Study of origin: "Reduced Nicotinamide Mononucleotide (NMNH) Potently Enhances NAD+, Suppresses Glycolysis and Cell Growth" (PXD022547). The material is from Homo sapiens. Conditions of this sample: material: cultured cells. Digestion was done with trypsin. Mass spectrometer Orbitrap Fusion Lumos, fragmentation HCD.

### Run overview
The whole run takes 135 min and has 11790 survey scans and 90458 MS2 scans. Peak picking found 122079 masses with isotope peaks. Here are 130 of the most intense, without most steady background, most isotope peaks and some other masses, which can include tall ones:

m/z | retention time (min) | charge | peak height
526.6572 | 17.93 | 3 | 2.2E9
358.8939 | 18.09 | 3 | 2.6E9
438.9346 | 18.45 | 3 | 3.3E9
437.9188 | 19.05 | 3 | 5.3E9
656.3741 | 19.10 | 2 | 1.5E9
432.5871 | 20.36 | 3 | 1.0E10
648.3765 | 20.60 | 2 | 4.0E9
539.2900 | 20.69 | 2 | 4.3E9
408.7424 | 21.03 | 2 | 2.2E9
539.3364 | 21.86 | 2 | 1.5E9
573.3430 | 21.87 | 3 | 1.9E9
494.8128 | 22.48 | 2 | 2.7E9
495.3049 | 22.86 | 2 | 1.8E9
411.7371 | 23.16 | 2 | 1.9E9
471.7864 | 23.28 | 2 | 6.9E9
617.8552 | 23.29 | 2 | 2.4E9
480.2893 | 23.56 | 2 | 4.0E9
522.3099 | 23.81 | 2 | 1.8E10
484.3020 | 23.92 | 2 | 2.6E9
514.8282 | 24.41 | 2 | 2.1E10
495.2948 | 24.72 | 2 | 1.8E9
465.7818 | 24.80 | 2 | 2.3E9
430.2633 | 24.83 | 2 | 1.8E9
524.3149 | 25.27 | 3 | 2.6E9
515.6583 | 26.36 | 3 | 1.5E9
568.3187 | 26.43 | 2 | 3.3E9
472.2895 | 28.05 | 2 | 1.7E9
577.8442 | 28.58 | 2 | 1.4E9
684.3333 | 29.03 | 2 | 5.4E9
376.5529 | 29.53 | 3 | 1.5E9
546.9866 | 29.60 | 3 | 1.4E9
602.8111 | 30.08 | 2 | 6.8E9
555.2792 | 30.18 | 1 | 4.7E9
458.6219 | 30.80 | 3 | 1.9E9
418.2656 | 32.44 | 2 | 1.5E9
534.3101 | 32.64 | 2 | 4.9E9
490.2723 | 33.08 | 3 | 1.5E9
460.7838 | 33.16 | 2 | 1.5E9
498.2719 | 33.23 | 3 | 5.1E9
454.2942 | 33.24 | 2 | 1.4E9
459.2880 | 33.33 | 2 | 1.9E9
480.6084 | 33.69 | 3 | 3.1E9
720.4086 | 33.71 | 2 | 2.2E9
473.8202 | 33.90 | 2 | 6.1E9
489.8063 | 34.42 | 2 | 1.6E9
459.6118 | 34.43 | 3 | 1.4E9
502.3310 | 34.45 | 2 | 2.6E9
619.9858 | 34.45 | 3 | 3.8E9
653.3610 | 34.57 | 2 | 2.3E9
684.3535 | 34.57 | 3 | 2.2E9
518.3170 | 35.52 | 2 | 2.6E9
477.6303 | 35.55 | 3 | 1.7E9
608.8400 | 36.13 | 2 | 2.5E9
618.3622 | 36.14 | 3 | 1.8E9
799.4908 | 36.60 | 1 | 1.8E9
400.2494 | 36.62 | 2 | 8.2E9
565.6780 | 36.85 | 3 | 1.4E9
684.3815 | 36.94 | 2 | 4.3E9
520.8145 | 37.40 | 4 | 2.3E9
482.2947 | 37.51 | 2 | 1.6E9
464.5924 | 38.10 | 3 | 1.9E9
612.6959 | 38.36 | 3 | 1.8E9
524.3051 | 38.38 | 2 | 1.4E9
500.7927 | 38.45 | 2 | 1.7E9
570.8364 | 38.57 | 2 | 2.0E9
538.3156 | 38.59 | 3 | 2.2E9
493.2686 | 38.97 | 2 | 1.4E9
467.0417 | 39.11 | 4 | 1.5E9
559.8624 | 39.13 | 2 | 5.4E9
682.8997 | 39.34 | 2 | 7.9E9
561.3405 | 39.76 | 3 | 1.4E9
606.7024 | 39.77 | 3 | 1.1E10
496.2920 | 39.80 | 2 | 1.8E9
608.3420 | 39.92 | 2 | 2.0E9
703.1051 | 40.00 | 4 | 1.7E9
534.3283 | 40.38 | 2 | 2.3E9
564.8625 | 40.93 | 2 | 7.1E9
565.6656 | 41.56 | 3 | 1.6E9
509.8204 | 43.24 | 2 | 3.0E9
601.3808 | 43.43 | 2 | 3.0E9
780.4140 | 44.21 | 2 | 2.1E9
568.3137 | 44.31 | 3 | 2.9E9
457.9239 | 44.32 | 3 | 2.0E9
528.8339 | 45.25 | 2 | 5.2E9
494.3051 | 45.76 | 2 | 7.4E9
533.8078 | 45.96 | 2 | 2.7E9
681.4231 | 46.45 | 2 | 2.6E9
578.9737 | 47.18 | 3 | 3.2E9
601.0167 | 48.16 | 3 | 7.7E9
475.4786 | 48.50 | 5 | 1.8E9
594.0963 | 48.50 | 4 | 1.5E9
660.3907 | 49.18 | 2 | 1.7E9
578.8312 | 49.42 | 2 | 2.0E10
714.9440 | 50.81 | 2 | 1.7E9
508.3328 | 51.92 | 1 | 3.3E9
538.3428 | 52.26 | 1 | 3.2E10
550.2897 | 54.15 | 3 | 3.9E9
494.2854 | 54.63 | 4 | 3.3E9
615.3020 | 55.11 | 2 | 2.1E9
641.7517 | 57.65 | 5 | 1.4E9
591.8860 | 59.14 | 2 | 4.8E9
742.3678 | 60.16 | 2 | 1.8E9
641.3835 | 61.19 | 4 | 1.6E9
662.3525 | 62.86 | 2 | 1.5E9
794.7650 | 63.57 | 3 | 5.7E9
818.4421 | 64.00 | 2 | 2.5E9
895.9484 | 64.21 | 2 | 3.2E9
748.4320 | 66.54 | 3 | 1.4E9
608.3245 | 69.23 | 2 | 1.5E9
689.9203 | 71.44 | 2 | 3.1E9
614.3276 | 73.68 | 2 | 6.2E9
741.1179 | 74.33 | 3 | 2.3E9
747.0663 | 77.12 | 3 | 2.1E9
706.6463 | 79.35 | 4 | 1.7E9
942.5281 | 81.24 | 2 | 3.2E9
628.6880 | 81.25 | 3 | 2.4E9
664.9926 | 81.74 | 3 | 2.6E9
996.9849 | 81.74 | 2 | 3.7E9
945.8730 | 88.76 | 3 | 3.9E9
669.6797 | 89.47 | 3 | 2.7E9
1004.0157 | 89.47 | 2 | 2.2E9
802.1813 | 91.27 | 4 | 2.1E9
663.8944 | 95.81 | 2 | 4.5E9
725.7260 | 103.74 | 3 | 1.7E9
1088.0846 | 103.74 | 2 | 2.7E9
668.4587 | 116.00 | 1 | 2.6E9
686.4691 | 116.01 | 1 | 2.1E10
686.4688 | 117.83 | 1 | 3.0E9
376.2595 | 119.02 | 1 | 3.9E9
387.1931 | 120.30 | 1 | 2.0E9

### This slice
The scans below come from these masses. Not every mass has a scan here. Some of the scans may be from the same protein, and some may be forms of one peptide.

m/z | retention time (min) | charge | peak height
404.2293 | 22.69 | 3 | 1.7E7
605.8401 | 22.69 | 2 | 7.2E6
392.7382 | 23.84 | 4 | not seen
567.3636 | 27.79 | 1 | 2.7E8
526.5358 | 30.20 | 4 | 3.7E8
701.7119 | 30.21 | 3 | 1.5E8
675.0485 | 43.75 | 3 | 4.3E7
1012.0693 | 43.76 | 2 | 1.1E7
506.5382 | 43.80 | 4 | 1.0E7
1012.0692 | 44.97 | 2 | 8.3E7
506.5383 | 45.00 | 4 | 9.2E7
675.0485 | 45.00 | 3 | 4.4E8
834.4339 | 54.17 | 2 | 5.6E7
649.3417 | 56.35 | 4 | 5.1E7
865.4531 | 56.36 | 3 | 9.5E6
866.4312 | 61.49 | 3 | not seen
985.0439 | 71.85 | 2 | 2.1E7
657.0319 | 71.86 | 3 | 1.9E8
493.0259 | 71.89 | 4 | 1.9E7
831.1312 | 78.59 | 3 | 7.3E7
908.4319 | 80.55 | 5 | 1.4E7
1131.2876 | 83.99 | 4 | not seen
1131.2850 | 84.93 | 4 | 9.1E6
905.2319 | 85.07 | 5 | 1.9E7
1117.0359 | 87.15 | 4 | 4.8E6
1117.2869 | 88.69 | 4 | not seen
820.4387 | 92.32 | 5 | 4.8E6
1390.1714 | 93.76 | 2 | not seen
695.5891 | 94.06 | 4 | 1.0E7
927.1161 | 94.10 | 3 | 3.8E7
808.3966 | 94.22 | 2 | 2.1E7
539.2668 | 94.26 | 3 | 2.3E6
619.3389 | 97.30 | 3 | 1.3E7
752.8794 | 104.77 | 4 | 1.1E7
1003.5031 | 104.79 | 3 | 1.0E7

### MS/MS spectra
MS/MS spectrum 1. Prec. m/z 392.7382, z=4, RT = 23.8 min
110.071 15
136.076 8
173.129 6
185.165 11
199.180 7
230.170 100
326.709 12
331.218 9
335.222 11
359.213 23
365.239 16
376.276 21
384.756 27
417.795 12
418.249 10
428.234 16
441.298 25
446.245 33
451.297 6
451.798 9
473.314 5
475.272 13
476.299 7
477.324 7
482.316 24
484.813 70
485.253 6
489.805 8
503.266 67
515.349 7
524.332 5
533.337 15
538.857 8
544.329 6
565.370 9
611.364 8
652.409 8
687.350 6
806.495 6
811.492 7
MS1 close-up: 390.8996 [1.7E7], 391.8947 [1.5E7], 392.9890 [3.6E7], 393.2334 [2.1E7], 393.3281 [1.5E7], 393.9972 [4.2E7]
Fragment ions: y1 +K(tmt) (376.276) | y3++ +HR (335.222) | y4++ +V (384.756) | y5++ +I (441.298) | y6++ +S (484.813) | y7++ +P (533.337) | b1 +(tmt)-E (359.213) | b2 +S (446.245) | b3 +G (503.266) | b5 +PS (687.350) | y2-NH3 (515.349) | y3-NH3 (652.409) | y3-NH3++ (326.709) | y6-NH3++ (476.299) | y7-H2O++ (524.332) | b2-H2O (428.234) | b3-H2O (485.253) | a1 (331.218) | a2 (418.249) | a3 (475.272) | imm(H) (110.071) | intact tag (230.170)
Match: (tmt)-ESGPSIVHRK(tmt) (near certain, 99%)
Protein: Actin, cytoplasmic 2 (ACTG1, P63261) (or a close relative)

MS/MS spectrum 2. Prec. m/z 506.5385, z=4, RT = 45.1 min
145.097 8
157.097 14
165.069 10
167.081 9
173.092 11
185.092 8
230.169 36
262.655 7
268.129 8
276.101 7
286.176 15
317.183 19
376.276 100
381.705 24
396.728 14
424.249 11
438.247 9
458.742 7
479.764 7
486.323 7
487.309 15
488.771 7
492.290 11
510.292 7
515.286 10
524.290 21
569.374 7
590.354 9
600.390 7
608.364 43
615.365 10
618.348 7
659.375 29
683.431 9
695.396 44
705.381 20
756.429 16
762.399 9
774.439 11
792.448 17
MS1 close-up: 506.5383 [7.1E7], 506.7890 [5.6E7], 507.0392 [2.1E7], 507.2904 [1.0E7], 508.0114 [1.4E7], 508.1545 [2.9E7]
Fragment ions: y1 +K(tmt) (376.276) | y3 +TM (608.364) | y4 +S (695.396) | y5 +P (792.448) | y5++ (396.728) | b2 +M(ox)Q (276.101) | b3++ +K(tmt) (317.183) | b4 +E (762.399) | b4++ (381.705) | b5++ +I (438.247) | b6++ +T (488.771) | b7++ +A (524.290) | y3-H2O (590.354) | y5-H2O (774.439) | b6-H2O++ (479.764) | b7-H2O++ (515.286) | int TA-CO (145.097) | int PS-CO (157.097) | int PS-H2O (167.081) | int TA (173.092) | int PS (185.092) | int ITA (286.176) | int QK(tmt) (486.323) | int K(tmt)E (487.309) | int K(tmt)EI (600.390) | int QK(tmt)E (615.365) | intact tag (230.169)
Match: M(ox)QK(tmt)EITALAPSTMK(tmt) (near certain, 99%)
Protein: Actin, cytoplasmic 2 (ACTG1, P63261) (or a close relative)

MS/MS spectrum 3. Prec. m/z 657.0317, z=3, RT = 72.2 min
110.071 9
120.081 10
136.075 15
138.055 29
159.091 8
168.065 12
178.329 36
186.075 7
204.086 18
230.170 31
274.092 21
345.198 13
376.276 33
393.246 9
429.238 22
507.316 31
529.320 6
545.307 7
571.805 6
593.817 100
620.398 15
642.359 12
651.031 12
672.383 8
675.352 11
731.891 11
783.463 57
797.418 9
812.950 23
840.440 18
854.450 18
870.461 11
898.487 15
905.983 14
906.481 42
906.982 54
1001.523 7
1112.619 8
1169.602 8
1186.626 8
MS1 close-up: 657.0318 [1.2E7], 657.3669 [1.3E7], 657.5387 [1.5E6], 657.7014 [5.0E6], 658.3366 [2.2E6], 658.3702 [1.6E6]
Fragment ions: y1 +K(tmt) (376.276) | y2 +M (507.316) | y3 +L (620.398) | y4 +Y (783.463) | y5 +D (898.487) | y7 +LT (1112.619) | y12++ (812.950) | b1 +(tmt)-D (345.198) | b3 +LA (529.320) | b6++ +GRD (429.238) | b9 +LTD (1186.626) | b9++ (593.817) | b10++ +Y (675.352) | b11++ +L (731.891) | b12++ +M (797.418) | b6-NH3 (840.440) | b9-NH3 (1169.602) | precursor-H2O+++ (651.031) | imm(Y) (136.075) | intact tag (230.170)
Match: (tmt)-DLAGRDLTDYLMK(tmt) (near certain, 99%)
Protein: Actin, cytoplasmic 2 (ACTG1, P63261) (or a close relative)

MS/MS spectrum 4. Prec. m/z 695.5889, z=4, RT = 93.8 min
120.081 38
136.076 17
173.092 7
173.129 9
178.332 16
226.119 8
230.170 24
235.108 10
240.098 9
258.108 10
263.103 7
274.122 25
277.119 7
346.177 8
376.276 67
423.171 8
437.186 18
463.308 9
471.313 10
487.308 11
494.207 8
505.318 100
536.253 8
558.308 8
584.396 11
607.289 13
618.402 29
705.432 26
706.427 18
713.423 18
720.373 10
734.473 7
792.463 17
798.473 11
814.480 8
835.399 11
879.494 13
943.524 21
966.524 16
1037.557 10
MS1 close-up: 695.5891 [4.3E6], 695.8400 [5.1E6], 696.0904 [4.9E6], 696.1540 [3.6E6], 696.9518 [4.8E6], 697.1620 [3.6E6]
Fragment ions: y1 +K(tmt) (376.276) | y2 +E (505.318) | y3 +L (618.402) | y4 +S (705.432) | y5 +S (792.463) | y6 +S (879.494) | y7 +S (966.524) | y8 +A (1037.557) | b2 +LC(cam) (274.122) | b3 +Y (437.186) | b4 +V (536.253) | b5 +A (607.289) | b6 +L (720.373) | b7 +D (835.399) | y2-H2O (487.308) | int AT (173.092) | int DF-CO (235.108) | int EQ-H2O (240.098) | int EQ (258.108) | int DF (263.103) | int FE (277.119) | int C(cam)YV (423.171) | int C(cam)YVA (494.207) | imm(F) (120.081) | imm(Y) (136.076) | intact tag (230.170)
Match: LC(cam)YVALDFEQEMATAASSSSLEK(tmt) (near certain, 99%)
Protein: Actin, cytoplasmic 2 (ACTG1, P63261) (or a close relative)

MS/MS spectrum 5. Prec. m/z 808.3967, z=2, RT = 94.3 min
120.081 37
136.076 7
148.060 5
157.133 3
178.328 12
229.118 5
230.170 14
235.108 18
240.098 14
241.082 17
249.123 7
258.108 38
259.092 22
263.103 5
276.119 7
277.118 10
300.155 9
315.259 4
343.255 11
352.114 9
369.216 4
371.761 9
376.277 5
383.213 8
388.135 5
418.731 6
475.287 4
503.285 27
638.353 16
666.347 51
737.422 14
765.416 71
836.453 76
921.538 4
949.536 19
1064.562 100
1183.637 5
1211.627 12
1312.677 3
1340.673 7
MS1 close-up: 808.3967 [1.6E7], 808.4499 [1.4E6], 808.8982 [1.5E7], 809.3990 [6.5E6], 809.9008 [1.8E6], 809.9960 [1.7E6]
Fragment ions: y1 +E (148.060) | y2 +Q (276.119) | b1 +(tmt)-L (343.255) | b2 +C(cam) (503.285) | b3 +Y (666.347) | b4 +V (765.416) | b5 +A (836.453) | b6 +L (949.536) | b7 +D (1064.562) | b8 +F (1211.627) | b9 +E (1340.673) | y2-H2O (258.108) | y2-NH3 (259.092) | y3-NH3 (388.135) | a1 (315.259) | a2 (475.287) | a3 (638.353) | a4 (737.422) | a6 (921.538) | a8 (1183.637) | a9 (1312.677) | int LD (229.118) | int DF-CO (235.108) | int FE-CO (249.123) | int DF (263.103) | int FE (277.118) | int ALD (300.155) | imm(F) (120.081) | imm(Y) (136.076) | intact tag (230.170)
Match: (tmt)-LC(cam)YVALDFEQE (near certain, 99%)
Protein: Actin, cytoplasmic 2 (ACTG1, P63261) (or a close relative)

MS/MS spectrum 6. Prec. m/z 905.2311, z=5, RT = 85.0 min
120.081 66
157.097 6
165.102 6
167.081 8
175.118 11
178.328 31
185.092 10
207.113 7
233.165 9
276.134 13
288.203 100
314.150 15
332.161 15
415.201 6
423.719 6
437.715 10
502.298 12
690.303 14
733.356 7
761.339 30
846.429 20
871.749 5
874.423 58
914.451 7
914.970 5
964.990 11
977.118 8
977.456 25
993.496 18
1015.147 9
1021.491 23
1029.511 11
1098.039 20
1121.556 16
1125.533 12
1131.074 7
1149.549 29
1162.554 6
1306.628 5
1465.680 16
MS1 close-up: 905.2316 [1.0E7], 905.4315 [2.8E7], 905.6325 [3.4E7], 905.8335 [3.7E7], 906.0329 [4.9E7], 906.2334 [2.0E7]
Fragment ions: y1 +R (175.118) | y2 +I (288.203) | y4 +VD (502.298) | y14++ (964.990) | y15++ +E (1029.511) | y16++ +H (1098.039) | y20++ (1306.628) | y23+++ +GME (977.118) | b5 (690.303) | b6 +A (761.339) | b7 +L (874.423) | b7++ (437.715) | b8 +F (1021.491) | b9 +Q (1149.549) | a7 (846.429) | a8 (993.496) | a9 (1121.556) | int PS-CO (157.097) | int PS-H2O (167.081) | int PS (185.092) | int FQ (276.134) | int PSF-H2O (314.150) | int PSF (332.161) | imm(F) (120.081) | y23+++ iso1 (977.456)
Match: FRC(cam)PEALFQPSFLGMESC(cam)GIHETTFNSIMK(tmt)C(cam)DVDIR (very likely, 90%)
Protein: Actin, cytoplasmic 2 (ACTG1, P63261) (or a close relative)

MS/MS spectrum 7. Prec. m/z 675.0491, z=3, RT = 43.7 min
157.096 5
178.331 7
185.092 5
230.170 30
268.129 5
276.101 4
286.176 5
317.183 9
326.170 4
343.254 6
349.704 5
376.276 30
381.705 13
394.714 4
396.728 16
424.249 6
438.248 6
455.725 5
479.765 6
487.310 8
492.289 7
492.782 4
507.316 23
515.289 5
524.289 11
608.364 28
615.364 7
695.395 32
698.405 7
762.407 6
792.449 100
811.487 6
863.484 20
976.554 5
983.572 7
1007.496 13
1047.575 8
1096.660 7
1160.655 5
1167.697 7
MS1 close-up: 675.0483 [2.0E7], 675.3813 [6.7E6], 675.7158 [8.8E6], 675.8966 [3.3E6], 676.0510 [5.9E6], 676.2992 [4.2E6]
The same neutral mass as scan 2, at another charge. Shared peaks include that scan's b4++, b5++, b7++, y1, y3, y4, y5 and y5++.
Fragment ions: y1 +K(tmt) (376.276) | y2 +M (507.316) | y3 +T (608.364) | y4 +S (695.395) | y5 +P (792.449) | y5++ (396.728) | y6 +A (863.484) | b2 +M(ox)Q (276.101) | b3++ +K(tmt) (317.183) | b4 +E (762.407) | b4++ (381.705) | b5++ +I (438.248) | b7 +TA (1047.575) | b7++ (524.289) | b8 +L (1160.655) | b4-CH4SO (698.405) | b5-CH4SO (811.487) | b6-H2O++ (479.765) | b7-CH4SO (983.572) | b8-CH4SO (1096.660) | b9-CH4SO (1167.697) | int PS-CO (157.096) | int PS (185.092) | int ITA (286.176) | int K(tmt)E (487.310) | int QK(tmt)E (615.364) | intact tag (230.170)
Match: M(ox)QK(tmt)EITALAPSTMK(tmt) (near certain, 99%)
Protein: Actin, cytoplasmic 2 (ACTG1, P63261) (or a close relative)

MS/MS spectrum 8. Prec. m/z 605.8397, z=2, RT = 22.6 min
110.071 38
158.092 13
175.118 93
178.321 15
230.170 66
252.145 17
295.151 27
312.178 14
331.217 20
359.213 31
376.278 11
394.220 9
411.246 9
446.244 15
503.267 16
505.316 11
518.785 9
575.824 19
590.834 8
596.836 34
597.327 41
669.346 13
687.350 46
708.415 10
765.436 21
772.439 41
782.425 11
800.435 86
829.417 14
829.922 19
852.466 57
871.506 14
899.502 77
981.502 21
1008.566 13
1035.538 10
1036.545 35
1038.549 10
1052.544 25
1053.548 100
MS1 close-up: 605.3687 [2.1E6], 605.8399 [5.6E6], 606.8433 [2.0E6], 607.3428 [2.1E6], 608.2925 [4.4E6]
Compared with scan 1, this peptide measures about 357.26 Da lighter. Recurring here: scan 1's b1, b2, b3 and b5.
Fragment ions: y1 +R (175.118) | y2 +H (312.178) | y3 +V (411.246) | y6 +PSI (708.415) | y7 +G (765.436) | y8 +S (852.466) | b1 +(tmt)-E (359.213) | b2 +S (446.244) | b3 +G (503.267) | b5 +PS (687.350) | b6 +I (800.435) | b7 +V (899.502) | b8++ +H (518.785) | y1-NH3 (158.092) | y2-NH3 (295.151) | y3-NH3 (394.220) | b5-H2O (669.346) | b6-H2O (782.425) | a1 (331.217) | a6 (772.439) | a7 (871.506) | precursor-H2O++ (596.836) | precursor-NH3++ (597.327) | imm(H) (110.071) | intact tag (230.170)
Match: (tmt)-ESGPSIVHR (near certain, 99%)
Protein: Actin, cytoplasmic 2 (ACTG1, P63261) (or a close relative)

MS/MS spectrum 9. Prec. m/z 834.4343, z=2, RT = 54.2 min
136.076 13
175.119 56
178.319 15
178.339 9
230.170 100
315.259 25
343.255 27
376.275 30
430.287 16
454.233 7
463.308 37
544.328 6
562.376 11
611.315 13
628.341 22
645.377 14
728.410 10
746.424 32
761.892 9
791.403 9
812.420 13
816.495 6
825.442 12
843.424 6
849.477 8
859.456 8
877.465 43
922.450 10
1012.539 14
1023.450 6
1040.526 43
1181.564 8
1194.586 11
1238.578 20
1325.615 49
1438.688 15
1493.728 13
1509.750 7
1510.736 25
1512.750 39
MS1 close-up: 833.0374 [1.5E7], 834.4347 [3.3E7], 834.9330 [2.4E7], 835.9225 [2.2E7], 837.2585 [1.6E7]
Fragment ions: y1 +R (175.119) | y6 (628.341) | y7 +Y (791.403) | y8 +M (922.450) | y11 +GTT (1181.564) | y12 +G (1238.578) | y13 +S (1325.615) | b1 +(tmt)-L (343.255) | b2 +S (430.287) | b4 +GG (544.328) | b5 +T (645.377) | b6 +T (746.424) | b7 +M (877.465) | b8 +Y (1040.526) | y6-NH3 (611.315) | b6-H2O (728.410) | b7-H2O (859.456) | a1 (315.259) | a8 (1012.539) | imm(Y) (136.076) | intact tag (230.170)
Match: (tmt)-LSGGTTMYPGIADR (near certain, 99%)
Protein: Actin, cytoplasmic 2 (ACTG1, P63261) (or a close relative)

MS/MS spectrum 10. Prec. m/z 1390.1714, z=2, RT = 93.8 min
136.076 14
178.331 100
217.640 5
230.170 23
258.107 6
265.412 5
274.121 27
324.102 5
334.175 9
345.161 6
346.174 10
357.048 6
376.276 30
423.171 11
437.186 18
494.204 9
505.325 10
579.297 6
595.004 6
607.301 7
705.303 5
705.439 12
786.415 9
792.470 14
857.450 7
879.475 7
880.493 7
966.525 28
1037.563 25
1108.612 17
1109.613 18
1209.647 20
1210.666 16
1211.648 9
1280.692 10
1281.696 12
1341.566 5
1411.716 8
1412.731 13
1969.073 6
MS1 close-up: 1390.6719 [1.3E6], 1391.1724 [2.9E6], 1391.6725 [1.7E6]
Same neutral mass as scan 4, in a different charge state and at about the same time. The peaks in common include scan 4's b3, b5, y1, y2, y4, y5, y7 and y8.
Fragment ions: y1 +K(tmt) (376.276) | y2 +E (505.325) | y4 +SL (705.439) | y5 +S (792.470) | y7 +SS (966.525) | y8 +A (1037.563) | y9 +A (1108.612) | y10 +T (1209.647) | y11 +A (1280.692) | y12 +M (1411.716) | b2 +LC(cam) (274.121) | b3 +Y (437.186) | b5 +VA (607.301) | a5 (579.297) | int EQ (258.107) | int C(cam)Y (324.102) | int YVA (334.175) | int C(cam)YV (423.171) | int C(cam)YVA (494.204) | imm(Y) (136.076) | intact tag (230.170) | y9 iso1 (1109.613) | y11 iso1 (1281.696) | y12 iso1 (1412.731)
Match: LC(cam)YVALDFEQEMATAASSSSLEK(tmt) (near certain, 99%)
Protein: Actin, cytoplasmic 2 (ACTG1, P63261) (or a close relative)

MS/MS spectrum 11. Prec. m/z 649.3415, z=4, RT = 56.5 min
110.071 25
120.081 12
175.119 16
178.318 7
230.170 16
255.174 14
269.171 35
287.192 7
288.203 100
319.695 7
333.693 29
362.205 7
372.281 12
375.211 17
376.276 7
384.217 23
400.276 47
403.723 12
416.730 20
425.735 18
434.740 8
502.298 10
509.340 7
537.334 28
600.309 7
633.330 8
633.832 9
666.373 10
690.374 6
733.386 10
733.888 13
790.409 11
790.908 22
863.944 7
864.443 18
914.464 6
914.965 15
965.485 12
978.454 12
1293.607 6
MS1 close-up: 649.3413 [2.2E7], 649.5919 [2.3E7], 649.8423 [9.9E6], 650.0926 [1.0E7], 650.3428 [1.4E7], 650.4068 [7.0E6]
Against scan 6, this peptide measures about 1927.78 Da lighter. Shared peaks include that scan's y1, y2 and y4.
Fragment ions: y1 +R (175.119) | y2 +I (288.203) | y4 +VD (502.298) | y8++ (633.330) | y10++ +SI (733.386) | y11++ +N (790.409) | y12++ +F (863.944) | y13++ +T (914.464) | b1 +(tmt)-G (287.192) | b2 +I (400.276) | b3 +H (537.334) | b3++ (269.171) | b4 +E (666.373) | b4++ (333.693) | b5++ +T (384.217) | b6++ +T (434.740) | b5-H2O++ (375.211) | b6-H2O++ (425.735) | a2 (372.281) | a3 (509.340) | imm(H) (110.071) | imm(F) (120.081) | intact tag (230.170) | y8++ iso1 (633.832) | y10++ iso1 (733.888) | y11++ iso1 (790.908)
Match: (tmt)-GIHETTFNSIMK(tmt)C(cam)DVDIR (near certain, 99%)
Protein: Actin, cytoplasmic 2 (ACTG1, P63261) (or a close relative)

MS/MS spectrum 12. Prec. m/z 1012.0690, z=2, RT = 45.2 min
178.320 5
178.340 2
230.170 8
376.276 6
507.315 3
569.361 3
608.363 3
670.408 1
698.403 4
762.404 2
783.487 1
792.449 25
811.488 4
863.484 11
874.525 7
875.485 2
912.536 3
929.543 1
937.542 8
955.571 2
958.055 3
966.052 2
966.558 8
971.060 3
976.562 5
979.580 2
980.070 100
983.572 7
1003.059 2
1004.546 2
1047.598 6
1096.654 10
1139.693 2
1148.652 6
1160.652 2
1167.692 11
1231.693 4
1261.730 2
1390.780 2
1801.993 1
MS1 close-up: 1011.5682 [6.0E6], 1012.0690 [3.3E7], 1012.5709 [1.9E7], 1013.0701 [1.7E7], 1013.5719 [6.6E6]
Same neutral mass as scan 2, at another charge and at about the same time. Recurring here: scan 2's b4, y1, y3 and y5.
Fragment ions: y1 +K(tmt) (376.276) | y2 +M (507.315) | y3 +T (608.363) | y5 +PS (792.449) | y6 +A (863.484) | y7 +L (976.562) | y8 +A (1047.598) | y9 +T (1148.652) | y10 +I (1261.730) | y11 +E (1390.780) | y12++ +K(tmt) (874.525) | b4 (762.404) | b5 +I (875.485) | b8 +TAL (1160.652) | b9 +A (1231.693) | y13-H2O++ (929.543) | b3-CH4SO (569.361) | b4-CH4SO (698.403) | b5-CH4SO (811.488) | b6-CH4SO (912.536) | b7-CH4SO (983.572) | b8-CH4SO (1096.654) | b9-CH4SO (1167.692) | precursor-CH4SO++ (980.070) | precursor-H2O++ (1003.059) | intact tag (230.170)
Match: M(ox)QK(tmt)EITALAPSTMK(tmt) (near certain, 99%)
Protein: Actin, cytoplasmic 2 (ACTG1, P63261) (or a close relative)

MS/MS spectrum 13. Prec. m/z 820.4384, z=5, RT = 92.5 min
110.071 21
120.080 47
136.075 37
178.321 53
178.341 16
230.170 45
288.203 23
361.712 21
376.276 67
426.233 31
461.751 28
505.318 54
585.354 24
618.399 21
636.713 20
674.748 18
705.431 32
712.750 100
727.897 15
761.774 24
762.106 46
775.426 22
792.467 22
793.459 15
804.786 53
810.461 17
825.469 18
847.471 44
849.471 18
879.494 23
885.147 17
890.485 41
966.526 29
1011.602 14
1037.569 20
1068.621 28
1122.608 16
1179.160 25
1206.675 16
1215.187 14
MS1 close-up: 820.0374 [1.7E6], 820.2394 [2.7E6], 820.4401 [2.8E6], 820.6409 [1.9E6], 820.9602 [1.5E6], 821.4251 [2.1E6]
Fragment ions: y1 +K(tmt) (376.276) | y2 +E (505.318) | y3 +L (618.399) | y4 +S (705.431) | y5 +S (792.467) | y6 +S (879.494) | y7 +S (966.526) | y8 +A (1037.569) | b10+++ (636.713) | b12++ +LD (1068.621) | b12+++ (712.750) | b13+++ +F (761.774) | b14++ +E (1206.675) | b14+++ (804.786) | b15+++ +Q (847.471) | b16+++ +E (890.485) | imm(F) (120.080) | imm(Y) (136.075) | intact tag (230.170) | b13+++ iso1 (762.106)
Match: (tmt)-DIK(tmt)EK(tmt)LC(cam)YVALDFEQEM(ox)ATAASSSSLEK(tmt) selected as M+2 (near certain, 98%)
Protein: Actin, cytoplasmic 2 (ACTG1, P63261) (or a close relative)

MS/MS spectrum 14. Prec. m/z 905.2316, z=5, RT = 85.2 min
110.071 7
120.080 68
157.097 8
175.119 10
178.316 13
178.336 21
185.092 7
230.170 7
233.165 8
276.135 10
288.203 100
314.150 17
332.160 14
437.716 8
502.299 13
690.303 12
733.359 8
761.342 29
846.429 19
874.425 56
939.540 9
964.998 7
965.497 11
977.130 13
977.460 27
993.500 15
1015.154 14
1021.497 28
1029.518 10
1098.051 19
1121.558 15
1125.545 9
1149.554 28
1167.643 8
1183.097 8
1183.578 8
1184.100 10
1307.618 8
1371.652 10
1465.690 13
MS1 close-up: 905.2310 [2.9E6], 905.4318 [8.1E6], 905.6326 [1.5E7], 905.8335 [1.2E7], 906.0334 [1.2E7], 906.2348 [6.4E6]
Same precursor as scan 6 and at about the same time. Recurring here: that scan's b9, y1, y2, y4, y14++, y15++, y16++ and y23+++.
Fragment ions: y1 +R (175.119) | y2 +I (288.203) | y4 +VD (502.299) | y14++ (964.998) | y15++ +E (1029.518) | y16++ +H (1098.051) | y18++ +GI (1183.097) | y23+++ (977.130) | b5 (690.303) | b6 +A (761.342) | b7 +L (874.425) | b7++ (437.716) | b8 +F (1021.497) | b9 +Q (1149.554) | a7 (846.429) | a8 (993.500) | a9 (1121.558) | int PS-CO (157.097) | int PS (185.092) | int FQ (276.135) | int PSF-H2O (314.150) | int PSF (332.160) | imm(H) (110.071) | imm(F) (120.080) | intact tag (230.170) | y14++ iso1 (965.497) | y23+++ iso1 (977.460)
Match: FRC(cam)PEALFQPSFLGMESC(cam)GIHETTFNSIMK(tmt)C(cam)DVDIR (very likely, 90%)
Protein: Actin, cytoplasmic 2 (ACTG1, P63261) (or a close relative)

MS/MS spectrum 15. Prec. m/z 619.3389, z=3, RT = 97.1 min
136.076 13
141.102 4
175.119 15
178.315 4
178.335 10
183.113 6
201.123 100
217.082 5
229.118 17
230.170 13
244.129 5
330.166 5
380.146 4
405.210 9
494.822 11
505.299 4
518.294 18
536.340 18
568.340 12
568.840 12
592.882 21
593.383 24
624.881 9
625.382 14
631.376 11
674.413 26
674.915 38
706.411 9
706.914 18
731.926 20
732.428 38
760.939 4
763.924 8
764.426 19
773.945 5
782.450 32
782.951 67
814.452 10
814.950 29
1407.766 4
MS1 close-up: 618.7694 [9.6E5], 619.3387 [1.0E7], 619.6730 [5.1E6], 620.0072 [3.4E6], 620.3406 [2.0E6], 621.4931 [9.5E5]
Fragment ions: y1 +R (175.119) | y3 +TE (405.210) | y4 +L (518.294) | y5 +I (631.376) | y6++ +K(tmt) (494.822) | y7++ +M(ox) (568.340) | y8++ +L (624.881) | y9++ +Y (706.411) | y10++ +D (763.924) | y11++ +T (814.452) | b2 +DL (229.118) | b3 +T (330.166) | y7-CH4SO++ (536.340) | y8-CH4SO++ (592.882) | y9-CH4SO++ (674.413) | y10-CH4SO++ (731.926) | y11-CH4SO++ (782.450) | a2 (201.123) | int TDY (380.146) | imm(Y) (136.076) | intact tag (230.170) | y7++ iso1 (568.840) | y8-CH4SO++ iso1 (593.383) | y8++ iso1 (625.382) | y9-CH4SO++ iso1 (674.915)
Match: DLTDYLM(ox)K(tmt)ILTER (near certain, 99%)
Protein: Actin, cytoplasmic 2 (ACTG1, P63261) (or a close relative)

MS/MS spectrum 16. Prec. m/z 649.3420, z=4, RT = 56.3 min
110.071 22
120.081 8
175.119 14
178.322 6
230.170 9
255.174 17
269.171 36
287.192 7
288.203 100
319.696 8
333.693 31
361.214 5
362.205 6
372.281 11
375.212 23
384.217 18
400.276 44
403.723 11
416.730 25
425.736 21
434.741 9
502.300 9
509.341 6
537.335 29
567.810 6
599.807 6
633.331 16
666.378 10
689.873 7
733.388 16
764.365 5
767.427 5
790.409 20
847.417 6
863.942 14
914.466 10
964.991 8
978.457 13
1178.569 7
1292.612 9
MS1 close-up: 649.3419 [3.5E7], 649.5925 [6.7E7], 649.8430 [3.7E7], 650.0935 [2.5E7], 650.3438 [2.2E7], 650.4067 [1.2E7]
The same precursor as scan 11 and at about the same time. The peaks in common include scan 11's y1, y2, y4, y8++, y10++, y11++, y12++ and y13++.
Fragment ions: y1 +R (175.119) | y2 +I (288.203) | y4 +VD (502.300) | y7++ +K(tmt)C(cam)D (567.810) | y8++ +M (633.331) | y9++ +I (689.873) | y10++ +S (733.388) | y11++ +N (790.409) | y12++ +F (863.942) | y13++ +T (914.466) | y14++ +T (964.991) | b1 +(tmt)-G (287.192) | b2 +I (400.276) | b3 +H (537.335) | b3++ (269.171) | b4 +E (666.378) | b4++ (333.693) | b5 +T (767.427) | b5++ (384.217) | b6++ +T (434.741) | b5-H2O++ (375.212) | b6-H2O++ (425.736) | b9-H2O++ (599.807) | a2 (372.281) | a3 (509.341) | int MK(tmt)C(cam)D (764.365) | imm(H) (110.071) | imm(F) (120.081) | intact tag (230.170)
Match: (tmt)-GIHETTFNSIMK(tmt)C(cam)DVDIR (near certain, 99%)
Protein: Actin, cytoplasmic 2 (ACTG1, P63261) (or a close relative)

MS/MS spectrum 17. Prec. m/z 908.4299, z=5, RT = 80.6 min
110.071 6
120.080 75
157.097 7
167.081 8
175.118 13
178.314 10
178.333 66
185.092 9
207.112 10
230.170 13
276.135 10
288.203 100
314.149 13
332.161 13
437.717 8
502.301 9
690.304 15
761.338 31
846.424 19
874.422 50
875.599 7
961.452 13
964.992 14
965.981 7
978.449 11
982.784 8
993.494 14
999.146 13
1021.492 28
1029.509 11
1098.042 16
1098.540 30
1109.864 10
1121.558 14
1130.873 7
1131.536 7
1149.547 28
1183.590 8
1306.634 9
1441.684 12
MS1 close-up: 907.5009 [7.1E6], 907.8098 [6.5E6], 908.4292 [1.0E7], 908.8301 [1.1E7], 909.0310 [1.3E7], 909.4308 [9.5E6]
Relative to scan 14, this peptide measures about 15.99 Da heavier. Shared peaks include that scan's b8, b9, y1, y2, y4, y14++, y15++ and y16++.
Fragment ions: y1 +R (175.118) | y2 +I (288.203) | y4 +VD (502.301) | y14++ (964.992) | y15++ +E (1029.509) | y16++ +H (1098.042) | y20++ (1306.634) | b5 (690.304) | b6 +A (761.338) | b7 +L (874.422) | b7++ (437.717) | b8 +F (1021.492) | b9 +Q (1149.547) | b9-H2O (1131.536) | a7 (846.424) | a8 (993.494) | a9 (1121.558) | int PS-CO (157.097) | int PS-H2O (167.081) | int PS (185.092) | int FQ (276.135) | int PSF-H2O (314.149) | int PSF (332.161) | imm(H) (110.071) | imm(F) (120.080) | intact tag (230.170) | y16++ iso1 (1098.540)
Match: FRC(cam)PEALFQPSFLGM(ox)ESC(cam)GIHETTFNSIMK(tmt)C(cam)DVDIR (very likely, 85%)
Protein: Actin, cytoplasmic 2 (ACTG1, P63261) (or a close relative)

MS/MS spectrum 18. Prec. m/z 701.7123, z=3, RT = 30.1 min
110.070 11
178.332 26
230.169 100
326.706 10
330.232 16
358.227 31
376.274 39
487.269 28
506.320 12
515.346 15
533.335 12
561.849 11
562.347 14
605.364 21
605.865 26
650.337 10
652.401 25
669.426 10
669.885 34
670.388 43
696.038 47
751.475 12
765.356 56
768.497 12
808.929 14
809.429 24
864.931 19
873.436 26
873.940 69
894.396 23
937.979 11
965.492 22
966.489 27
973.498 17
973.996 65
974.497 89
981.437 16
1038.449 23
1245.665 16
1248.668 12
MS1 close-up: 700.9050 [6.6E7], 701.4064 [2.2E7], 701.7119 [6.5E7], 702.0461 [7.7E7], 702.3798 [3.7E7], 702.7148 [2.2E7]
Against scan 1, this peptide measures about 535.19 Da heavier. Shared peaks include scan 1's y1 and y7++. Shifted by that mass: scan 1's b1 to 894.396 (b5 here), b2 to 981.437 (b6 here), b3 to 1038.449 (b7 here).
Fragment ions: y1 +K(tmt) (376.274) | y3 +HR (669.426) | y4 +V (768.497) | y7++ +PSI (533.335) | y8++ +G (561.849) | y9++ +S (605.364) | y10++ +E (669.885) | y12++ +YD (808.929) | b1 +(tmt)-Q (358.227) | b2 +E (487.269) | b3 +Y (650.337) | b4 +D (765.356) | b5 +E (894.396) | b6 +S (981.437) | b7 +G (1038.449) | y2-NH3 (515.346) | y3-NH3 (652.401) | y3-NH3++ (326.706) | y4-NH3 (751.475) | y13-NH3++ (864.931) | a1 (330.232) | precursor-NH3+++ (696.038) | int IVHR (506.320) | imm(H) (110.070) | intact tag (230.169) | y8++ iso1 (562.347) | y9++ iso1 (605.865) | y10++ iso1 (670.388) | y12++ iso1 (809.429)
Match: (tmt)-QEYDESGPSIVHRK(tmt) (near certain, 99%)
Protein: Actin, cytoplasmic 2 (ACTG1, P63261) (or a close relative)

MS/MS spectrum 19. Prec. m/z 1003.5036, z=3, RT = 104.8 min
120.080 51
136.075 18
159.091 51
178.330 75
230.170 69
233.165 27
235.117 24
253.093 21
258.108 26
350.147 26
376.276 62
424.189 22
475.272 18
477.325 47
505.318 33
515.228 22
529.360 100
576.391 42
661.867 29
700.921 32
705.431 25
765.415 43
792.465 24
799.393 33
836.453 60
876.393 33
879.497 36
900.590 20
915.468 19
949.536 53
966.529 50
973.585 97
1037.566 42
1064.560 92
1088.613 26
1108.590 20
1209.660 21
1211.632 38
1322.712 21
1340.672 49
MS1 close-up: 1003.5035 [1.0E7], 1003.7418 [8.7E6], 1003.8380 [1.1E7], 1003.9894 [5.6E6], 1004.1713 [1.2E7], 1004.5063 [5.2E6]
Relative to scan 10, this peptide measures about 229.16 Da heavier. Shared peaks include that scan's y1, y2, y4, y5, y7, y8 and y10. Shifted by that mass: that scan's b5 to 836.453.
Fragment ions: y1 +K(tmt) (376.276) | y2 +E (505.318) | y4 +SL (705.431) | y5 +S (792.465) | y6 +S (879.497) | y7 +S (966.529) | y8 +A (1037.566) | y10 +TA (1209.660) | b4 (765.415) | b5 +A (836.453) | b6 +L (949.536) | b7 +D (1064.560) | b8 +F (1211.632) | b9 +E (1340.672) | int EQ (258.108) | imm(F) (120.080) | imm(Y) (136.075) | intact tag (230.170)
Match: (tmt)-LC(cam)YVALDFEQEMATAASSSSLEK(tmt) (near certain, 99%)
Protein: Actin, cytoplasmic 2 (ACTG1, P63261) (or a close relative)

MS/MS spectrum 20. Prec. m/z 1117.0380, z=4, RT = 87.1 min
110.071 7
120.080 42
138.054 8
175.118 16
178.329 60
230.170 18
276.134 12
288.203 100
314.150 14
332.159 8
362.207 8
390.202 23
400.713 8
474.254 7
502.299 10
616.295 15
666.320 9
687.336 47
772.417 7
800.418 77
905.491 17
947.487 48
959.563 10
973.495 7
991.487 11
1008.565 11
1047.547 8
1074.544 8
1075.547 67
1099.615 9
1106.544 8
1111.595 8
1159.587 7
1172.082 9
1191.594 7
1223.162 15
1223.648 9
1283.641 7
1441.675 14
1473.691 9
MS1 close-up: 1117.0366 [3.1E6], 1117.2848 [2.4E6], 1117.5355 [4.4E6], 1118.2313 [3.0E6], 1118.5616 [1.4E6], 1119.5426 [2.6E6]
Fragment ions: y1 +R (175.118) | y2 +I (288.203) | y4 +VD (502.299) | b1 +(tmt)-C(cam) (390.202) | b3 +PE (616.295) | b4 +A (687.336) | b5 +L (800.418) | b6 +F (947.487) | b7 +Q (1075.547) | a1 (362.207) | a7 (1047.547) | int FQ (276.134) | int PSF-H2O (314.150) | int PSF (332.159) | imm(H) (110.071) | imm(F) (120.080) | intact tag (230.170)
Match: (tmt)-C(cam)PEALFQPSFLGMESC(cam)GIHETTFNSIM(ox)K(tmt)C(cam)DVDIR selected as M+1 (toss-up, 40%); or (tmt)-C(cam)PEALFQPSFLGM(ox)ESC(cam)GIHETTFNSIMK(tmt)C(cam)DVDIR selected as M+1 (long shot, 35%); or (tmt)-C(cam)PEALFQPC(cam)FLGMESC(cam)GIHETTFNSIM(ox)K(tmt)SDVDIR selected as M+1 (long shot, 10%)
Protein: Actin, cytoplasmic 2 (ACTG1, P63261) (or a close relative), if the peptide is right

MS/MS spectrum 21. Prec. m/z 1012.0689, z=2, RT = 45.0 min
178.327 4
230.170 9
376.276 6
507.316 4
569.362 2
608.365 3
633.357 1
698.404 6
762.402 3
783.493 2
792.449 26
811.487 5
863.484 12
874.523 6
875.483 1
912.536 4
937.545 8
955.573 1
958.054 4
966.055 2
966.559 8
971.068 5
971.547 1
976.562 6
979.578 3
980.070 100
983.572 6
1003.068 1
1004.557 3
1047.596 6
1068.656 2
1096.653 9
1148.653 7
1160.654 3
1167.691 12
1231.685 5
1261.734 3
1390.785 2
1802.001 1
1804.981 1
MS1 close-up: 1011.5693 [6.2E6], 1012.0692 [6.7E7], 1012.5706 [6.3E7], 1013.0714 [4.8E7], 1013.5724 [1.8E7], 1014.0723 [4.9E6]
The same precursor as scan 12 and at about the same time. Shared peaks include that scan's y5, y6, y7, y8, y9, y10, y11 and y12++.
Fragment ions: y1 +K(tmt) (376.276) | y2 +M (507.316) | y3 +T (608.365) | y5 +PS (792.449) | y6 +A (863.484) | y7 +L (976.562) | y8 +A (1047.596) | y9 +T (1148.653) | y10 +I (1261.734) | y11 +E (1390.785) | y12++ +K(tmt) (874.523) | b3 +M(ox)QK(tmt) (633.357) | b4 +E (762.402) | b5 +I (875.483) | b8 +TAL (1160.654) | b9 +A (1231.685) | b3-CH4SO (569.362) | b4-CH4SO (698.404) | b5-CH4SO (811.487) | b6-CH4SO (912.536) | b7-CH4SO (983.572) | b8-CH4SO (1096.653) | b9-CH4SO (1167.691) | precursor-CH4SO++ (980.070) | precursor-H2O++ (1003.068) | intact tag (230.170)
Match: M(ox)QK(tmt)EITALAPSTMK(tmt) (near certain, 99%)
Protein: Actin, cytoplasmic 2 (ACTG1, P63261) (or a close relative)

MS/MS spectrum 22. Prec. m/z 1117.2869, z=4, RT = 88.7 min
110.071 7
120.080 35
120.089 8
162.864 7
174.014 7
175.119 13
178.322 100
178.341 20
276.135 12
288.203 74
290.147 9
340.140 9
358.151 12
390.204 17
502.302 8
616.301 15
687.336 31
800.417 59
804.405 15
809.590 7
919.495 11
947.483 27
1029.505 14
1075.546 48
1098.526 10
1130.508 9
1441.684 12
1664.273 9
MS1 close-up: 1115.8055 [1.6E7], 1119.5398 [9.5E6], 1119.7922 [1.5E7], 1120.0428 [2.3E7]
Fragment ions: y1 +R (175.119) | y2 +I (288.203) | y4 +VD (502.302) | y15++ (1029.505) | b1 +(tmt)-C(cam) (390.204) | b3 +PE (616.301) | b4 +A (687.336) | b5 +L (800.417) | b6 +F (947.483) | b7 +Q (1075.546) | a6 (919.495) | int FQ (276.135) | imm(H) (110.071) | imm(F) (120.080)
Match: (tmt)-C(cam)PEALFQPSFLGM(ox)ESC(cam)GIHETTFNSIMK(tmt)C(cam)DVDIR selected as M+2 (toss-up, 50%); or (tmt)-C(cam)PEALFQPSFLGMESC(cam)GIHETTFNSIM(ox)K(tmt)C(cam)DVDIR selected as M+2 (long shot, 30%); or (tmt)-C(cam)PEALFQPC(cam)FLGM(ox)ESC(cam)GIHETTFNSIMK(tmt)SDVDIR selected as M+2 (long shot, 10%)
Protein: Actin, cytoplasmic 2 (ACTG1, P63261) (or a close relative), if the peptide is right

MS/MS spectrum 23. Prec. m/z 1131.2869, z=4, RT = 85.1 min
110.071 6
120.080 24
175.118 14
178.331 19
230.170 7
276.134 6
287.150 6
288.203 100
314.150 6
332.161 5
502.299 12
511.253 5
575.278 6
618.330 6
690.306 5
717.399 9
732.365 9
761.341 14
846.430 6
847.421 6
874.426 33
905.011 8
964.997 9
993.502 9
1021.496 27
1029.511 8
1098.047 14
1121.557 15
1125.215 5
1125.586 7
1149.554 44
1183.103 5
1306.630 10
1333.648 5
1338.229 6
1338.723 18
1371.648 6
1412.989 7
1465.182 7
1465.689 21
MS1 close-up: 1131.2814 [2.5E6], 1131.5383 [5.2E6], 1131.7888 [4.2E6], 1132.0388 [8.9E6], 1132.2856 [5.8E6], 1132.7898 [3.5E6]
Same neutral mass as scan 6, at another charge and at about the same time. The peaks in common include scan 6's b9, y1, y2, y4, y14++, y15++, y16++ and y20++.
Fragment ions: y1 +R (175.118) | y2 +I (288.203) | y4 +VD (502.299) | y14++ (964.997) | y15++ +E (1029.511) | y16++ +H (1098.047) | y16+++ (732.365) | y18++ +GI (1183.103) | y20++ +SC(cam) (1306.630) | y23++ +GME (1465.182) | y27+++ (1125.215) | b5 (690.306) | b6 +A (761.341) | b7 +L (874.426) | b8 +F (1021.496) | b8++ (511.253) | b9 +Q (1149.554) | b9++ (575.278) | b11 +PS (1333.648) | b2-NH3 (287.150) | a7 (846.430) | a8 (993.502) | a9 (1121.557) | int FQ (276.134) | int PSF-H2O (314.150) | int PSF (332.161) | imm(H) (110.071) | imm(F) (120.080) | intact tag (230.170) | y23++ iso1 (1465.689)
Match: FRC(cam)PEALFQPSFLGMESC(cam)GIHETTFNSIMK(tmt)C(cam)DVDIR (very likely, 90%)
Protein: Actin, cytoplasmic 2 (ACTG1, P63261) (or a close relative)

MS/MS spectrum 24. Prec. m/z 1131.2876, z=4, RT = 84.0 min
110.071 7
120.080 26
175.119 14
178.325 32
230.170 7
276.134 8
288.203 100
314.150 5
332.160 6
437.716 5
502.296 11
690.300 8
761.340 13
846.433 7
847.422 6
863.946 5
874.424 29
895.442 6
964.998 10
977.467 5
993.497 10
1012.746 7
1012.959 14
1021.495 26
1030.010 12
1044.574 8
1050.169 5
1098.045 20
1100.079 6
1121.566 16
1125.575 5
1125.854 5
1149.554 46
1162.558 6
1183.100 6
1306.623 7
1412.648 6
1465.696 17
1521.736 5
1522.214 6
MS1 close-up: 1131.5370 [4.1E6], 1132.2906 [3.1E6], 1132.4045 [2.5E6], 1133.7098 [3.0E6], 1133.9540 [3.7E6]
The same neutral mass as scan 14, at another charge. Shared peaks include that scan's b8, b9, y1, y2, y4, y14++, y16++ and y18++.
Fragment ions: y1 +R (175.119) | y2 +I (288.203) | y4 +VD (502.296) | y12++ (863.946) | y14++ +TT (964.998) | y16++ +HE (1098.045) | y18++ +GI (1183.100) | y20++ +SC(cam) (1306.623) | y24++ (1521.736) | b5 (690.300) | b6 +A (761.340) | b7 +L (874.424) | b7++ (437.716) | b8 +F (1021.495) | b9 +Q (1149.554) | a7 (846.433) | a8 (993.497) | int FQ (276.134) | int PSF-H2O (314.150) | int PSF (332.160) | imm(H) (110.071) | imm(F) (120.080) | intact tag (230.170)
Match: FRC(cam)PEALFQPSFLGMESC(cam)GIHETTFNSIMK(tmt)C(cam)DVDIR (very likely, 90%)
Protein: Actin, cytoplasmic 2 (ACTG1, P63261) (or a close relative)

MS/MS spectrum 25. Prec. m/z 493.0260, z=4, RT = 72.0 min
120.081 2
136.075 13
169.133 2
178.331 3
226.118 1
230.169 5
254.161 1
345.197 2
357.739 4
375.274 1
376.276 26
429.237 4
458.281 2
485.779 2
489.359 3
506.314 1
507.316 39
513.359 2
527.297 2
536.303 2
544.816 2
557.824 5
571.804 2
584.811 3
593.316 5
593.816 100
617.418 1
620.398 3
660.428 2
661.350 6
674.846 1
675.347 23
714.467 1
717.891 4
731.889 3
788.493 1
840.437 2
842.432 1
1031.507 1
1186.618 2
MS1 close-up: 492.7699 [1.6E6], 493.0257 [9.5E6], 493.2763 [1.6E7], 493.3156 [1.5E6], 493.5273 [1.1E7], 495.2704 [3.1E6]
Same neutral mass as scan 3, at another charge and at about the same time. Shared peaks include scan 3's b6++, b9, b9++, b10++, b11++, y1, y2 and y3.
Fragment ions: y1 +K(tmt) (376.276) | y2 +M (507.316) | y2++ (254.161) | y3 +L (620.398) | b1 +(tmt)-D (345.197) | b2 +L (458.281) | b6++ (429.237) | b7++ +L (485.779) | b8++ +T (536.303) | b9 +D (1186.618) | b9++ (593.816) | b10++ +Y (675.347) | b11++ +L (731.889) | b6-NH3 (840.437) | b8-H2O++ (527.297) | b9-H2O++ (584.811) | imm(Y) (136.075) | intact tag (230.169)
Match: (tmt)-DLAGRDLTDYLMK(tmt) (near certain, 99%)
Protein: Actin, cytoplasmic 2 (ACTG1, P63261) (or a close relative)

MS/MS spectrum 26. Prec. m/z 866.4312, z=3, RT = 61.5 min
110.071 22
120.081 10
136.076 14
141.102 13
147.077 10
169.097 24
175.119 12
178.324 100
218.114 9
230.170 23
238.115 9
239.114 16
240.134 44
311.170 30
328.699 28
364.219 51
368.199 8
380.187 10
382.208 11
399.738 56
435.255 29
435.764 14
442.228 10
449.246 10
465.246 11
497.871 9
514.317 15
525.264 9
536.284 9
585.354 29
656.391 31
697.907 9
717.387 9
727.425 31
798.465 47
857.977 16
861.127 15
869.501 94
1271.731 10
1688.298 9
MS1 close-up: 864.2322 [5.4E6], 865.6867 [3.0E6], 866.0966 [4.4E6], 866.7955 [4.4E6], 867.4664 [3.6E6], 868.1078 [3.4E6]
Fragment ions: y1 +R (175.119) | b3 +(tmt)-RGA (514.317) | b4 +A (585.354) | b5 +A (656.391) | b5++ (328.699) | b6 +A (727.425) | b6++ (364.219) | b7 +A (798.465) | b7++ (399.738) | b8 +A (869.501) | b8++ (435.255) | b10++ +AM (536.284) | imm(H) (110.071) | imm(F) (120.081) | imm(Y) (136.076)
Match: (tmt)-RGAAAAAAAMASETSGHQGYQGFR selected as M+2 (toss-up, 60%)
Protein: Transcription factor 20 (TCF20, Q9UGU0), if the peptide is right

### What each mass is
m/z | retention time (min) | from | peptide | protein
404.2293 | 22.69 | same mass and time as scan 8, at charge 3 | (tmt)-ESGPSIVHR | ACTG1 (or a close relative)
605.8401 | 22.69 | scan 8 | (tmt)-ESGPSIVHR | ACTG1 (or a close relative)
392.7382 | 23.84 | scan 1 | (tmt)-ESGPSIVHRK(tmt) | ACTG1 (or a close relative)
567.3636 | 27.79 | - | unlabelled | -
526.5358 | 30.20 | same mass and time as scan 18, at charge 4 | (tmt)-QEYDESGPSIVHRK(tmt) | ACTG1 (or a close relative)
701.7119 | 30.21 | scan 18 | (tmt)-QEYDESGPSIVHRK(tmt) | ACTG1 (or a close relative)
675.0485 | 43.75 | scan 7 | M(ox)QK(tmt)EITALAPSTMK(tmt) | ACTG1 (or a close relative)
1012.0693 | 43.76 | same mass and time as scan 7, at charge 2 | M(ox)QK(tmt)EITALAPSTMK(tmt) | ACTG1 (or a close relative)
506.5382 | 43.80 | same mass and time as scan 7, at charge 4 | M(ox)QK(tmt)EITALAPSTMK(tmt) | ACTG1 (or a close relative)
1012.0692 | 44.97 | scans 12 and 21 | M(ox)QK(tmt)EITALAPSTMK(tmt) | ACTG1 (or a close relative)
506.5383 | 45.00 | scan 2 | M(ox)QK(tmt)EITALAPSTMK(tmt) | ACTG1 (or a close relative)
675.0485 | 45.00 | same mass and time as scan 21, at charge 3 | M(ox)QK(tmt)EITALAPSTMK(tmt) | ACTG1 (or a close relative)
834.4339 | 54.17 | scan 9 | (tmt)-LSGGTTMYPGIADR | ACTG1 (or a close relative)
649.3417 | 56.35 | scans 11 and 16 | (tmt)-GIHETTFNSIMK(tmt)C(cam)DVDIR | ACTG1 (or a close relative)
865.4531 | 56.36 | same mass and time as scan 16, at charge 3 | (tmt)-GIHETTFNSIMK(tmt)C(cam)DVDIR | ACTG1 (or a close relative)
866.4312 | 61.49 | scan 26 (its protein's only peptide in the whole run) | (tmt)-RGAAAAAAAMASETSGHQGYQGFR selected as M+2 (uncertain) | TCF20, if the peptide is right (rests on one peptide)
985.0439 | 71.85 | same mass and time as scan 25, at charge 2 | (tmt)-DLAGRDLTDYLMK(tmt) | ACTG1 (or a close relative)
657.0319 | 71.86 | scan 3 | (tmt)-DLAGRDLTDYLMK(tmt) | ACTG1 (or a close relative)
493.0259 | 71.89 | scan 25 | (tmt)-DLAGRDLTDYLMK(tmt) | ACTG1 (or a close relative)
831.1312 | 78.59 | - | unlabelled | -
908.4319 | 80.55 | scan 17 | FRC(cam)PEALFQPSFLGM(ox)ESC(cam)GIHETTFNSIMK(tmt)C(cam)DVDIR | ACTG1 (or a close relative)
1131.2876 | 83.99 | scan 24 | FRC(cam)PEALFQPSFLGMESC(cam)GIHETTFNSIMK(tmt)C(cam)DVDIR | ACTG1 (or a close relative)
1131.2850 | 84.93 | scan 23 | FRC(cam)PEALFQPSFLGMESC(cam)GIHETTFNSIMK(tmt)C(cam)DVDIR | ACTG1 (or a close relative)
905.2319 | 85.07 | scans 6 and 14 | FRC(cam)PEALFQPSFLGMESC(cam)GIHETTFNSIMK(tmt)C(cam)DVDIR | ACTG1 (or a close relative)
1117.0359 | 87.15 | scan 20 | (tmt)-C(cam)PEALFQPSFLGMESC(cam)GIHETTFNSIM(ox)K(tmt)C(cam)DVDIR selected as M+1 (only a guess) | ACTG1 (or a close relative), if the peptide is right
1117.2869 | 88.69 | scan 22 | (tmt)-C(cam)PEALFQPSFLGM(ox)ESC(cam)GIHETTFNSIMK(tmt)C(cam)DVDIR selected as M+2 (uncertain) | ACTG1 (or a close relative), if the peptide is right
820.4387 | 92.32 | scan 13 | (tmt)-DIK(tmt)EK(tmt)LC(cam)YVALDFEQEM(ox)ATAASSSSLEK(tmt) selected as M+2 | ACTG1 (or a close relative)
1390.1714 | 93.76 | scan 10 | LC(cam)YVALDFEQEMATAASSSSLEK(tmt) | ACTG1 (or a close relative)
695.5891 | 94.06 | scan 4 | LC(cam)YVALDFEQEMATAASSSSLEK(tmt) | ACTG1 (or a close relative)
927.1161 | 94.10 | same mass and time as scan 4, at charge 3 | LC(cam)YVALDFEQEMATAASSSSLEK(tmt) | ACTG1 (or a close relative)
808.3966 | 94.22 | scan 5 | (tmt)-LC(cam)YVALDFEQE | ACTG1 (or a close relative)
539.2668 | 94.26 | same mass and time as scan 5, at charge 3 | (tmt)-LC(cam)YVALDFEQE | ACTG1 (or a close relative)
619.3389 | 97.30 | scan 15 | DLTDYLM(ox)K(tmt)ILTER | ACTG1 (or a close relative)
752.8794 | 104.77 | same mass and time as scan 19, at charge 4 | (tmt)-LC(cam)YVALDFEQEMATAASSSSLEK(tmt) | ACTG1 (or a close relative)
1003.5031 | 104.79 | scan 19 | (tmt)-LC(cam)YVALDFEQEMATAASSSSLEK(tmt) | ACTG1 (or a close relative)

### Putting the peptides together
- Scans 1, 2, 3, 4, 5, 6, 7, 8, 9, 10, 11, 12, 13, 14, 15, 16, 17, 18, 19, 21, 23, 24 and 25: 12 peptides of Actin, cytoplasmic 2 (ACTG1, P63261). These scans cover residues 179-196, 211-238, 255-290, 299-326 and 360-373 of its 375 residues. Each could also come from a close relative. Scans 20 and 22 may belong here too.